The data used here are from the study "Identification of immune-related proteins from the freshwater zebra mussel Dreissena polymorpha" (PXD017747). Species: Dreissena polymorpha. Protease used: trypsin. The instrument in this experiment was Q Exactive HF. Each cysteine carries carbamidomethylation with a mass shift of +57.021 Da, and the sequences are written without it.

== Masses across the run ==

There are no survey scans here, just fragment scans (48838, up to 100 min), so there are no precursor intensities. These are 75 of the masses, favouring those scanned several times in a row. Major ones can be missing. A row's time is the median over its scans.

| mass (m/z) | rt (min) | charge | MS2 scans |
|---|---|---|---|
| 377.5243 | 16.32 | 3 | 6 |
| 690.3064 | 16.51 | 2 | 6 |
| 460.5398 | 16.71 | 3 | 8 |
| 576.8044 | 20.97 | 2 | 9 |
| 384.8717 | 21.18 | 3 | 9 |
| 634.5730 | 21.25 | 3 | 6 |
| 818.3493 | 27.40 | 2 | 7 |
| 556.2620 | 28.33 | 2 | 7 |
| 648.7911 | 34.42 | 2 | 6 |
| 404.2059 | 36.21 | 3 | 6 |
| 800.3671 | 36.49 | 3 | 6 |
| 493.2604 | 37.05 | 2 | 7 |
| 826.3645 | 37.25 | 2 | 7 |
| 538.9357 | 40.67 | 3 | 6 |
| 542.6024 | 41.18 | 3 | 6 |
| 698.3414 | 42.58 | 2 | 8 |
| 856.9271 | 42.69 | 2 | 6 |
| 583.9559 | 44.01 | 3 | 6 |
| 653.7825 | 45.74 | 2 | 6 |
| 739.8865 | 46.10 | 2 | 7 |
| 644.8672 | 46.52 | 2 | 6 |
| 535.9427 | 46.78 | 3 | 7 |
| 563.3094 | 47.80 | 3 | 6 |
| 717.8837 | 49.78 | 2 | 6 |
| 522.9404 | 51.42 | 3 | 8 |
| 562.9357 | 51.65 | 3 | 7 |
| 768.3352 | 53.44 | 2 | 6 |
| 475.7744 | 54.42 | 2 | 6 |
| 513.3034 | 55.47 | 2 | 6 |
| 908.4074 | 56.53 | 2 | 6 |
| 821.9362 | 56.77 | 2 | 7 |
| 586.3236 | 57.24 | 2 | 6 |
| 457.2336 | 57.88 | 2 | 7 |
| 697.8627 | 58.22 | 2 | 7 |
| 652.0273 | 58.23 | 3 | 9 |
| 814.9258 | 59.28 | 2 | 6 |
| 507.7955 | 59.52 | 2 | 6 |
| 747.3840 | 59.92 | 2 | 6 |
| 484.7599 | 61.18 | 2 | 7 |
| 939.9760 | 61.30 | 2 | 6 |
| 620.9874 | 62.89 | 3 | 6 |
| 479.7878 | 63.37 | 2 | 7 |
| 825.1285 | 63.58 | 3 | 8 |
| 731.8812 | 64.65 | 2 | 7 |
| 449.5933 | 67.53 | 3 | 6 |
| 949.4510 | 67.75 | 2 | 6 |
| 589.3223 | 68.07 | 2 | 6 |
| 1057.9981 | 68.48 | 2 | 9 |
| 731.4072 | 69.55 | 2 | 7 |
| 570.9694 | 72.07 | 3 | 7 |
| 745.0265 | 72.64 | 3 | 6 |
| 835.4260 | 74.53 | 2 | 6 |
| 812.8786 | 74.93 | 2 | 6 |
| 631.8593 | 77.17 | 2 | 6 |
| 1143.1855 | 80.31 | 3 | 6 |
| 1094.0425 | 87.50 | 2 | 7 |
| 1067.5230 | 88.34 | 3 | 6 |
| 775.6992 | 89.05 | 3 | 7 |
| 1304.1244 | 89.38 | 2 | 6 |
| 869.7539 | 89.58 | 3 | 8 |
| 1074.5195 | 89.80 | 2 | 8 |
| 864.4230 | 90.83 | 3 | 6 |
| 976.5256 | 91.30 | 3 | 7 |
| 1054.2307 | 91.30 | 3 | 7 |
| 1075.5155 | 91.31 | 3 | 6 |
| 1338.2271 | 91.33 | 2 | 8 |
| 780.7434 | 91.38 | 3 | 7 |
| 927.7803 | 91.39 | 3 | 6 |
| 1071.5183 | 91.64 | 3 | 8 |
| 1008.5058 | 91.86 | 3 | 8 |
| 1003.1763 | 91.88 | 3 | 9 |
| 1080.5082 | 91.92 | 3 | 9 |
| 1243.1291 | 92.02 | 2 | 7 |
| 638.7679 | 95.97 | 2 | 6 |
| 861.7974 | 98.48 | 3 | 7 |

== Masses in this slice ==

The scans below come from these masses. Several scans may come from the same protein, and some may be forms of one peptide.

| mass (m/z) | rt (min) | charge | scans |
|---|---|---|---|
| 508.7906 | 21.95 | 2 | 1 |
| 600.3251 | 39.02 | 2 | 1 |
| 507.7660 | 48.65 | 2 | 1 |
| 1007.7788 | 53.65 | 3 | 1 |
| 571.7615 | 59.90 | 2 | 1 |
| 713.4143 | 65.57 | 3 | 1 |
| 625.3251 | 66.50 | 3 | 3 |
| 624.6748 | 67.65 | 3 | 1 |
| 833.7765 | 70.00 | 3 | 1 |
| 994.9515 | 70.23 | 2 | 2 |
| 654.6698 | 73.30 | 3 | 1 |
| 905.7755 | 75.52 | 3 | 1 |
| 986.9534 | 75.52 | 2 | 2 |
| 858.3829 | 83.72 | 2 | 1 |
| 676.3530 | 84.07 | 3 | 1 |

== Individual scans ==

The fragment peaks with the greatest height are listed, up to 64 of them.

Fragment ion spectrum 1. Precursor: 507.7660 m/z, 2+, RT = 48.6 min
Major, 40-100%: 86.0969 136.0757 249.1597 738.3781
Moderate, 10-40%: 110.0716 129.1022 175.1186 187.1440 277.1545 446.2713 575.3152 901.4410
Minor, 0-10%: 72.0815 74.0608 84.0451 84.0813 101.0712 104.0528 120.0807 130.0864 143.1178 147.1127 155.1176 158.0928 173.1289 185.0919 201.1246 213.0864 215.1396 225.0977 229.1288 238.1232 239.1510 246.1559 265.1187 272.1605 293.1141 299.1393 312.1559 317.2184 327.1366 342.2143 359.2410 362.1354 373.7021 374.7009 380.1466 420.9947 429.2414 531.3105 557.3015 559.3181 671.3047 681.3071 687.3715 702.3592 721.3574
Call: LYYESLAR
Estimated probability: 99%
Interpreted peaks: 136.0757: imm. Y, 86.0969: imm. L/I, 738.3781: y6, 249.1597: a2, 446.2713: y4, 575.3152: y5, 175.1186: y1, 901.4410: y7, 277.1545: b2, 299.1393: internal YY-28, 293.1141: internal YE, 84.0451: imm. E-18, 265.1187: internal YE-28, 380.1466: internal YES, 557.3015: y5-18, 229.1288: y2-17, 359.2410: y3, 173.1289: internal SL-28, 246.1559: y2, 429.2414: y4-17, 158.0928: y1-17, 721.3574: y6-17, 342.2143: y3-17, 327.1366: internal YY, 272.1605: internal SLA, 201.1246: internal SL, 362.1354: internal YES-18

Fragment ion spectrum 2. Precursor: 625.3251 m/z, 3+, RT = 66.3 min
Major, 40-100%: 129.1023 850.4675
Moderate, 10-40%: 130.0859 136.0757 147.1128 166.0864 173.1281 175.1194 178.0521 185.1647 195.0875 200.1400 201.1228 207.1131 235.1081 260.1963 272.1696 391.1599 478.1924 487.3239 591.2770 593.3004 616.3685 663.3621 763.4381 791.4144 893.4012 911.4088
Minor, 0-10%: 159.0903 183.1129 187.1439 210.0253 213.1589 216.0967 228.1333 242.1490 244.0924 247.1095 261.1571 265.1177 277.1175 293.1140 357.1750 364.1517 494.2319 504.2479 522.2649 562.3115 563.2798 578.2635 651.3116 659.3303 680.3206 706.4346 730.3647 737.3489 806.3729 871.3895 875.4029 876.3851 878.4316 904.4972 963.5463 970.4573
Call: GHGELVYDVLQTVCKR
Estimated probability: 99%
Interpreted peaks: 136.0757: imm. Y, 791.4144: y6, 663.3621: y5, 175.1194: y1, 593.3004: b6, 195.0875: b2, 871.3895: b8, 904.4972: y7, 562.3115: y4, 494.2319: b5, 970.4573: b9

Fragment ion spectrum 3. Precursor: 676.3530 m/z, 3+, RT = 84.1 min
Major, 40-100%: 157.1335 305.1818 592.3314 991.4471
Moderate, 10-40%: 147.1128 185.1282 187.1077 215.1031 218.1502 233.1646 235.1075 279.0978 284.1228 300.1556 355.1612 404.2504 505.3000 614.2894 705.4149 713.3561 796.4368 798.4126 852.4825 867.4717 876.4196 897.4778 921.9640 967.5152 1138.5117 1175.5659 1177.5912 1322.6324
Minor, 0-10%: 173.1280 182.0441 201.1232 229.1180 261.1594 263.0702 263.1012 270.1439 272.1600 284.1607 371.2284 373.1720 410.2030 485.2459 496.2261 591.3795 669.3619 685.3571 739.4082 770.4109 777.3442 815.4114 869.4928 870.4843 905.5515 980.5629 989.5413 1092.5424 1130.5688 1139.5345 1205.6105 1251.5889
Call: AIDVNREVYDFLSTVSAK
Estimated probability: 99%
Interpreted peaks: 157.1335: a2, 592.3314: y6, 305.1818: y3, 1175.5659: b10, 187.1077: internal VS, 185.1282: b2, 147.1128: y1, 798.4126: b7, 705.4149: y7, 897.4778: b8, 921.9640: y16(2+), 300.1556: b3, 852.4825: y8, 218.1502: y2, 967.5152: y9, 505.3000: y5, 404.2504: y4, 235.1075: internal DF-28, 233.1646: internal FL-28, 279.0978: internal YD, 1322.6324: b11, 1130.5688: y10, 201.1232: y2-17, 229.1180: internal ID, 263.1012: internal DF, 272.1600: a3, 669.3619: b6, 485.2459: internal DVNR, 261.1594: internal FL, 770.4109: a7
Likely co-fragmented peptide: DVSALAGFGFQLK (2+, m/z 676.86): 215.1031: b2, 373.1720: b4, 796.4368: y7, 867.4717: y8, 980.5629: y9

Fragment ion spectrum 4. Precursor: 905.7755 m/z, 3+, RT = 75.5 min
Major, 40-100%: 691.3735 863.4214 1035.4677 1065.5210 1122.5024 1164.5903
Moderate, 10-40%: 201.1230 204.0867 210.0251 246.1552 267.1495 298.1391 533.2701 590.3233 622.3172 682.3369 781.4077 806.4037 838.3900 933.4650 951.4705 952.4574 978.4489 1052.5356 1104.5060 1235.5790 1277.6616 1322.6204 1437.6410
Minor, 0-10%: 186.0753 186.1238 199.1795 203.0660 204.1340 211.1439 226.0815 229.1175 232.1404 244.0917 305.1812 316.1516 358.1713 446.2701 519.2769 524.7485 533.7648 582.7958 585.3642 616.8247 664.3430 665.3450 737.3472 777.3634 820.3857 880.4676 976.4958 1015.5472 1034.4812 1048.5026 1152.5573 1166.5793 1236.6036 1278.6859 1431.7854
Call: LLEHEDTLNVLDSLSGDGDTGSTVAR as its M+1 isotope
Estimated probability: 99%
Interpreted peaks: 1122.5024: y12, 1065.5210: b9, 1035.4677: y11, 863.4214: y9, 1164.5903: b10, 691.3735: y7, 951.4705: b8, 978.4489: y10, 838.3900: b7, 1437.6410: y15, 590.3233: y6, 1104.5060: y12-18, 533.2701: b9(2+), 298.1391: internal LDS-18, 1277.6616: b11, 806.4037: y8, 1235.5790: y13, 201.1230: internal SL, 622.3172: b5, 933.4650: b8-18, 1322.6204: y14, 246.1552: y2, 582.7958: b10(2+), 203.0660: internal DS, 316.1516: internal LDS, 1048.5026: b9-17, 524.7485: b9-17(2+), 820.3857: b7-18, 737.3472: b6, 229.1175: internal LD, 199.1795: a2, 446.2701: y4

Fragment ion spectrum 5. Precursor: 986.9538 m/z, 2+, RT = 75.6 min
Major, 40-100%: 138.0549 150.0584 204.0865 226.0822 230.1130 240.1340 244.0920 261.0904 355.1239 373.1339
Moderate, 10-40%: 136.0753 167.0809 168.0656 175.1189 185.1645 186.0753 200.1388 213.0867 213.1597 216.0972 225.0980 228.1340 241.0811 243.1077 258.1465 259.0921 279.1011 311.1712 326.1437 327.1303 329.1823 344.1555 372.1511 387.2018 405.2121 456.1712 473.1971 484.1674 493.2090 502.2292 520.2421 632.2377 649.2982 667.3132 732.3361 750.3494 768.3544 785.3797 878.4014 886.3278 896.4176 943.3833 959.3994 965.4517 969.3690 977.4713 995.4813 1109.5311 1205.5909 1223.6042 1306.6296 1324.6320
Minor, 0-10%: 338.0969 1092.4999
Call: EKFDFTQVNLTQNEEM
Estimated probability: 99%
Interpreted peaks: 261.0904: y2-18, 240.1340: b2-18, 373.1339: internal NEE, 355.1239: internal NEE-18, 150.0584: y1, 502.2292: b4-18, 405.2121: b3, 896.4176: b7, 995.4813: b8, 977.4713: b8-18, 473.1971: internal TQNE, 279.1011: y2, 344.1555: internal TQN, 750.3494: b6-18, 632.2377: y5-18, 1109.5311: b9, 311.1712: internal TQV-18, 329.1823: internal TQV, 878.4014: b7-18, 1306.6296: b11-17, 258.1465: b2, 520.2421: b4, 1205.5909: b10-17, 387.2018: b3-18, 649.2982: b5-18, 667.3132: b5, 768.3544: b6, 326.1437: internal TQN-18, 372.1511: internal QNE, 1092.4999: b9-17

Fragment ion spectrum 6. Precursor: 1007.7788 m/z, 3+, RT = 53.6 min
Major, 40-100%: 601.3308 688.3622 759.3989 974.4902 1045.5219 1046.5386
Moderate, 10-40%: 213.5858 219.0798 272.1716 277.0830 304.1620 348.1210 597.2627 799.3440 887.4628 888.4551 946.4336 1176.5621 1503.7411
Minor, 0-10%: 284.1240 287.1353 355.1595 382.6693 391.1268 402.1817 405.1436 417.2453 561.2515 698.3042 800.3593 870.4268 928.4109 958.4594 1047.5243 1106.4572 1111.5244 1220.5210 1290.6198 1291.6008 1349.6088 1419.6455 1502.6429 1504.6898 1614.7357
Call: no peptide assigned

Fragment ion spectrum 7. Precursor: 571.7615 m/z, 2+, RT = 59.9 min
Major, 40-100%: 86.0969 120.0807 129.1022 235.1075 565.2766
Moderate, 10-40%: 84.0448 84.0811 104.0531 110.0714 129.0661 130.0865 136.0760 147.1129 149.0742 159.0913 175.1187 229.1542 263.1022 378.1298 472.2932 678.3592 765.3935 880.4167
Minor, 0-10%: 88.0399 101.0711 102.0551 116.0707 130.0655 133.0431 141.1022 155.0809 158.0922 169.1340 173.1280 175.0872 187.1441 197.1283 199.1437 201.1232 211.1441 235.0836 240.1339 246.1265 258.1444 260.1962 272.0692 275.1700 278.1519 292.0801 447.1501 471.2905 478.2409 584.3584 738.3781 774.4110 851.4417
Call: DFDSISATMR
Estimated probability: 99%
Interpreted peaks: 235.1075: a2, 86.0969: imm. L/I, 565.2766: y5, 120.0807: imm. F, 880.4167: y8, 104.0531: imm. M, 263.1022: b2, 765.3935: y7, 175.1187: y1, 678.3592: y6, 378.1298: b3, 201.1232: internal SI, 447.1501: b4-18, 478.2409: y4, 88.0399: a1, 173.1280: internal SI-28, 158.0922: y1-17

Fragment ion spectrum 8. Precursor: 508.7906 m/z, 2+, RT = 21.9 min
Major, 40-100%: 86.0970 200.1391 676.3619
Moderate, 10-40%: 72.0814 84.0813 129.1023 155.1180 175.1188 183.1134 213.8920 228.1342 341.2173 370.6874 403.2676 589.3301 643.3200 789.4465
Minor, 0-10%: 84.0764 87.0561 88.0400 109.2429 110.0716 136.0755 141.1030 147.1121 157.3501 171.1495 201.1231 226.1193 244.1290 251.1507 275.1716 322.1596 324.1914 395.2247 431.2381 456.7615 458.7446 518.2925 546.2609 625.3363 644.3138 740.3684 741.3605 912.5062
Call: NLLSADKGAK
Estimated probability: 99%
Interpreted peaks: 200.1391: a2, 86.0970: imm. L/I, 676.3619: y7, 129.1023: y1-18, 789.4465: y8, 228.1342: b2, 84.0813: imm. K-17, 403.2676: y4, 341.2173: b3, 589.3301: y6, 88.0400: imm. D, 275.1716: y3, 518.2925: y5, 395.2247: y8(2+), 244.1290: internal DK, 324.1914: b3-17, 147.1121: y1, 201.1231: y2-17, 87.0561: a1

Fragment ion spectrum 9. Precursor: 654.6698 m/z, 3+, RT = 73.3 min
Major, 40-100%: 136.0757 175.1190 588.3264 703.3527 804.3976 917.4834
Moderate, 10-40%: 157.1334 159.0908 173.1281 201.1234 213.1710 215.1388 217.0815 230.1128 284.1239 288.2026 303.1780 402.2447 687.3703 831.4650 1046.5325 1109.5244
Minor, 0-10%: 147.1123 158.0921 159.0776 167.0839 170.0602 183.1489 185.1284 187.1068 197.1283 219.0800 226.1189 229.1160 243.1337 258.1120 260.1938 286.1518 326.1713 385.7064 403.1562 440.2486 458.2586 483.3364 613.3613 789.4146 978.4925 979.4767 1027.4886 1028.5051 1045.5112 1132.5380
Call: TDKISAATQEITDWVQR
Estimated probability: 99%
Interpreted peaks: 804.3976: y6, 588.3264: y4, 175.1190: y1, 917.4834: y7, 703.3527: y5, 159.0908: imm. W, 1046.5325: y8, 173.1281: internal IS-28, 402.2447: y3, 215.1388: internal IT, 201.1234: internal IS, 303.1780: y2, 230.1128: internal TQ, 217.0815: b2, 687.3703: b7, 286.1518: y2-17, 197.1283: internal IT-18, 440.2486: b4-18, 243.1337: internal EI, 1028.5051: b10-17, 1045.5112: b10, 458.2586: b4, 385.7064: b8-18(2+), 159.0776: internal SA, 158.0921: y1-17

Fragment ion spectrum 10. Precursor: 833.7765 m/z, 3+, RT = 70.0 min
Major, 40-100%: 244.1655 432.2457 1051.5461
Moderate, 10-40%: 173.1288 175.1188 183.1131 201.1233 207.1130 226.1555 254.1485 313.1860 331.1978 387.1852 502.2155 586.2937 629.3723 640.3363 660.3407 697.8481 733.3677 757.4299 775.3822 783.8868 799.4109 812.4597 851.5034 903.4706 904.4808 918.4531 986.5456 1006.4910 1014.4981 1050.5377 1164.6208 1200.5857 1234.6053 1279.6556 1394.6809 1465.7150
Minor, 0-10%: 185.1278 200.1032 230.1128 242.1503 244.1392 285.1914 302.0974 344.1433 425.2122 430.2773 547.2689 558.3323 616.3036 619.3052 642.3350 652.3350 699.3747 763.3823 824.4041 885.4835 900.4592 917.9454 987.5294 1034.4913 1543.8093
Call: IAGALSEEGKSLEEVTQQAQLAAR
Estimated probability: 99%
Interpreted peaks: 986.5456: y9, 629.3723: y6, 175.1188: y1, 757.4299: y7, 313.1860: b4, 799.4109: b16-17(2+), 285.1914: a4, 885.4835: y8, 185.1278: b2, 242.1503: b3, 642.3350: b7, 558.3323: y5, 430.2773: y4, 1543.8093: y14

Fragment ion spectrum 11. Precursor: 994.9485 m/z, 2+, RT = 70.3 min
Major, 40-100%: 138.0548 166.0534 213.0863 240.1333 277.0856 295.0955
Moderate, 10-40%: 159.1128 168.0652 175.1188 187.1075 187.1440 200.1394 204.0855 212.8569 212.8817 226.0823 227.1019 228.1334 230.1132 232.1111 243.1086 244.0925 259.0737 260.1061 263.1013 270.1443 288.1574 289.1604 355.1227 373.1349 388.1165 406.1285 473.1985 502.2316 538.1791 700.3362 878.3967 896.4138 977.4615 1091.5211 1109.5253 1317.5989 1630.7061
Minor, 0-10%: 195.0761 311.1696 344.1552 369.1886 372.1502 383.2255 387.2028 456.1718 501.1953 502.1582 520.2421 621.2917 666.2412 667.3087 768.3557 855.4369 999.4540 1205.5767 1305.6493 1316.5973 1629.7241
Relative to scan 5, this peptide measures about 15.99 Da heavier. The peaks in common include scan 5's b4, b5, b6, b7 and b9. Shifted by that mass: scan 5's y1 to 166.0534, y2 to 295.0955.
Call: EKFDFTQVNLTQNEEM(ox)
Estimated probability: 99%
Interpreted peaks: 277.0856: y2-18, 166.0534: y1, 240.1333: b2-18, 295.0955: y2, 373.1349: internal NEE, 406.1285: y3-18, 538.1791: y4, 1109.5253: b9, 1091.5211: b9-18, 502.2316: b4-18, 896.4138: b7, 473.1985: internal TQNE, 878.3967: b7-18, 355.1227: internal NEE-18, 520.2421: b4, 1305.6493: b11-18, 344.1552: internal TQN, 667.3087: b5, 387.2028: b3-18, 666.2412: y5, 372.1502: internal QNE, 768.3557: b6, 1205.5767: b10-17, 501.1953: internal QNEE
Likely co-fragmented peptide: CVVPESPGYTYMSLDGGR (2+, m/z 994.45): 175.1188: y1, 260.1061: b2, 289.1604: y3, 999.4540: y9, 1316.5973: y12, 1629.7241: y15

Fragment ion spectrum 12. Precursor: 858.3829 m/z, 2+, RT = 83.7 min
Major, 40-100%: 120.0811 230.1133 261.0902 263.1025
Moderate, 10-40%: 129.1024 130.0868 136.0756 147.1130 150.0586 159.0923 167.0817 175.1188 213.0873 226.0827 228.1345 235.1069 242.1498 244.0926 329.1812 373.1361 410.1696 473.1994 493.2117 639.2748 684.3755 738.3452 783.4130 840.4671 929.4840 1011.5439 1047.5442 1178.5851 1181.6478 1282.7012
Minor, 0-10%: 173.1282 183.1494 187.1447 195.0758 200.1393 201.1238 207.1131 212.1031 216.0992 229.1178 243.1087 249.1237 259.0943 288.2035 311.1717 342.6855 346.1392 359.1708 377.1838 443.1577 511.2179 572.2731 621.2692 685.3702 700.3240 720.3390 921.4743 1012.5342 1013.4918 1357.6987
Against scan 5, this peptide measures about 257.14 Da lighter. The peaks in common include scan 5's y1. Shifted by that mass: that scan's b4 to 263.1025 (b2 here), b5 to 410.1696 (b3 here), b6 to 511.2179 (b4 here), b7 to 639.2748 (b5 here), b8 to 738.3452 (b6 here).
Call: FDFTQVNLTQNEEM
Estimated probability: 90%
Interpreted peaks: 120.0811: imm. F, 261.0902: y2-18, 263.1025: b2, 235.1069: a2, 150.0586: y1, 373.1361: internal NEE, 473.1994: internal TQNE, 410.1696: b3, 329.1812: internal TQV, 493.2117: b4-18, 738.3452: b6, 639.2748: b5, 621.2692: b5-18, 359.1708: internal FTQ-18, 511.2179: b4, 377.1838: internal FTQ, 720.3390: b6-18, 311.1717: internal TQV-18

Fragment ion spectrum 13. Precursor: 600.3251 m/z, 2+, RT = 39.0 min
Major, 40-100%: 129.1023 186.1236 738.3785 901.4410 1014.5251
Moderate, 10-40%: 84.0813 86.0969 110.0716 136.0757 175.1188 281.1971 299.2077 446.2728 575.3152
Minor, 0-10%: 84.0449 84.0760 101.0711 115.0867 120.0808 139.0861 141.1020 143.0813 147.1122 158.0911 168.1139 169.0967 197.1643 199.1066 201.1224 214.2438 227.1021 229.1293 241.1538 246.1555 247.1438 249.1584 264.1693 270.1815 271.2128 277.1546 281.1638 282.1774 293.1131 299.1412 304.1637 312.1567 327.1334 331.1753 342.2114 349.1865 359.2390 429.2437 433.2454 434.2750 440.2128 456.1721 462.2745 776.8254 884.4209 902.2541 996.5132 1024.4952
Against scan 1, the neutral mass is about 185.12 Da heavier. The peaks in common include scan 1's y1, y2, y3, y4, y5, y6 and y7. Shifted by that mass: scan 1's b2 to 462.2745 (b4 here).
Call: GKLYYESLAR
Estimated probability: 99%
Interpreted peaks: 901.4410: y7, 1014.5251: y8, 186.1236: b2, 738.3785: y6, 281.1971: b3-18, 84.0813: imm. K-17, 299.2077: b3, 575.3152: y5, 175.1188: y1, 446.2728: y4, 86.0969: imm. L/I, 136.0757: imm. Y, 169.0967: b2-17, 249.1584: internal LY-28, 462.2745: b4, 434.2750: a4, 277.1546: internal LY, 229.1293: y2-17, 246.1555: y2, 271.2128: a3, 299.1412: internal YY-28, 168.1139: b2-18, 158.0911: y1-17, 359.2390: y3, 282.1774: b3-17, 304.1637: b5-18(2+), 84.0449: imm. E-18, 293.1131: internal YE, 201.1224: internal SL, 996.5132: y8-18, 342.2114: y3-17, 429.2437: y4-17, 884.4209: y7-17, 327.1334: internal YY

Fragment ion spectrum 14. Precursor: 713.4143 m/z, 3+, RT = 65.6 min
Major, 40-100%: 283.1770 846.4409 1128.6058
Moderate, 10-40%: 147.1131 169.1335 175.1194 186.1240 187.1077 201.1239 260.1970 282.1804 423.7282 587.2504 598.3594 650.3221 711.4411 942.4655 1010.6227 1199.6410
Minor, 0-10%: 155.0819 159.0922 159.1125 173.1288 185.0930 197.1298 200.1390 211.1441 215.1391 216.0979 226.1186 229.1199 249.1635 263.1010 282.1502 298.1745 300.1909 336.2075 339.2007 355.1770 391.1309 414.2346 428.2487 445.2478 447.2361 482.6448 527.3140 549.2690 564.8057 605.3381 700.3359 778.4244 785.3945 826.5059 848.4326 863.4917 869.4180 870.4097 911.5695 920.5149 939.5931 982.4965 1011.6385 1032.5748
Call: VSLLGLKDLAPGKPVTCEIK
Estimated probability: 99%
Interpreted peaks: 846.4409: y7, 283.1770: internal PGK, 1128.6058: y10, 282.1804: b3-18, 650.3221: y5, 587.2504: internal PVTCE, 1010.6227: b10, 187.1077: b2, 186.1240: internal GK, 147.1131: y1, 260.1970: y2, 201.1239: internal SL, 169.1335: internal PV-28, 423.7282: y7(2+), 1199.6410: y11, 826.5059: b8, 173.1288: internal SL-28, 863.4917: y16(2+), 700.3359: internal PVTCEI, 428.2487: internal KDLA, 564.8057: y10(2+), 414.2346: internal GLKD, 226.1186: internal APG, 300.1909: b3, 391.1309: internal TCE, 229.1199: internal DL, 549.2690: y4, 197.1298: internal PV, 778.4244: y14(2+), 159.1125: a2, 155.0819: internal PG, 939.5931: b9, 339.2007: internal LAPG, 298.1745: internal PVT

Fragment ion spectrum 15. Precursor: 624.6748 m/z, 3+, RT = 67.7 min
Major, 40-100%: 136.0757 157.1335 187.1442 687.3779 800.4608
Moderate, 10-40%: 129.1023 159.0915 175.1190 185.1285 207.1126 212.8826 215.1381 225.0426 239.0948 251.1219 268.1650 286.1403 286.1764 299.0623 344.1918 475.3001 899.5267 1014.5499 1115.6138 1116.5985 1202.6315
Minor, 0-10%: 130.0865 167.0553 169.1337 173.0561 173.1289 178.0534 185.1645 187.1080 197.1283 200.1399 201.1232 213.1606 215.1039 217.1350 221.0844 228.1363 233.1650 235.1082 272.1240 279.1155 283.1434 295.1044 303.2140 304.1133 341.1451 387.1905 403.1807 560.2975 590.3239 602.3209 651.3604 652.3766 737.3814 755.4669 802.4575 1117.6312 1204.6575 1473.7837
Call: AITIGDVSTDVLPDATKR
Estimated probability: 99%
Interpreted peaks: 687.3779: y6, 157.1335: a2, 187.1442: internal IT-28, 800.4608: y7, 1202.6315: y11, 185.1285: b2, 475.3001: y4, 268.1650: b3-18, 899.5267: y8, 1014.5499: y9, 215.1381: internal IT, 1115.6138: y10, 175.1190: y1, 286.1764: b3, 344.1918: y6(2+), 286.1403: internal IGD, 403.1807: internal DVST, 187.1080: internal VS, 387.1905: internal TIGD, 737.3814: y14(2+), 272.1240: internal GDV, 590.3239: y5, 197.1283: internal IT-18, 185.1645: internal VL-28, 173.0561: internal GD, 215.1039: internal DV, 652.3766: b7-18, 213.1606: internal VL, 651.3604: y12(2+), 304.1133: internal STD, 303.2140: y2

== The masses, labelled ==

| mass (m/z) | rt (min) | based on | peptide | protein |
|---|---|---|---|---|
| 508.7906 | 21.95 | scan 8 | NLLSADKGAK | Aconitate hydratase, mitochondrial (A0A9D4RML8) |
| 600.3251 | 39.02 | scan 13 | GKLYYESLAR | Rab GDP dissociation inhibitor (A0A9D4GSZ6) |
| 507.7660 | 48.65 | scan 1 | LYYESLAR | Rab GDP dissociation inhibitor (A0A9D4GSZ6) |
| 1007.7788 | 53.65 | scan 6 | not assigned | - |
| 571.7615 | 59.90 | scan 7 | DFDSISATMR | Sorting nexin-2 (A0A9D4LGF3) |
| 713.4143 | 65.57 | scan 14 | VSLLGLKDLAPGKPVTCEIK | Aconitate hydratase, mitochondrial (A0A9D4RML8) |
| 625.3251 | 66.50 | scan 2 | GHGELVYDVLQTVCKR | Triokinase/FMN cyclase (A0A9D4QWY6) |
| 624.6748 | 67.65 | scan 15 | AITIGDVSTDVLPDATKR | Di-N-acetylchitobiase (A0A9D4HJ44) |
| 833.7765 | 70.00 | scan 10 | IAGALSEEGKSLEEVTQQAQLAAR | Triokinase/FMN cyclase (A0A9D4QWY6) |
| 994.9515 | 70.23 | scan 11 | EKFDFTQVNLTQNEEM(ox) | Rab GDP dissociation inhibitor (A0A9D4GSZ6) |
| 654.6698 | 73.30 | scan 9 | TDKISAATQEITDWVQR | Sorting nexin-2 (A0A9D4LGF3) |
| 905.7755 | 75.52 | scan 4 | LLEHEDTLNVLDSLSGDGDTGSTVAR as its M+1 isotope | Triokinase/FMN cyclase (A0A9D4QWY6) |
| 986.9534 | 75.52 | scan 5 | EKFDFTQVNLTQNEEM | Rab GDP dissociation inhibitor (A0A9D4GSZ6) |
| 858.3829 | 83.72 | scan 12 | FDFTQVNLTQNEEM | Rab GDP dissociation inhibitor (A0A9D4GSZ6) |
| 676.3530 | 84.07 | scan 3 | AIDVNREVYDFLSTVSAK | Aconitate hydratase, mitochondrial (A0A9D4RML8) |

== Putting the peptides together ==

- Scans 1, 5, 11, 12 and 13: 4 peptides of Rab GDP dissociation inhibitor (DPMN_121140, A0A9D4GSZ6). These scans cover residues 209-218 and 428-443 of its 443 residues.
- Scans 2, 4 and 10: 3 peptides of Triokinase/FMN cyclase (DPMN_087495, A0A9D4QWY6). These scans cover residues 221-244 and 435-476 of its 594 residues.
- Scans 3, 8 and 14: 3 peptides of Aconitate hydratase, mitochondrial (DPMN_035060, A0A9D4RML8). These scans cover residues 170-187, 351-360 and 751-770 of its 808 residues.
- Scans 7 and 9: 2 peptides of Sorting nexin-2 (DPMN_100729, A0A9D4LGF3). These scans cover residues 440-456 and 463-472 of its 519 residues.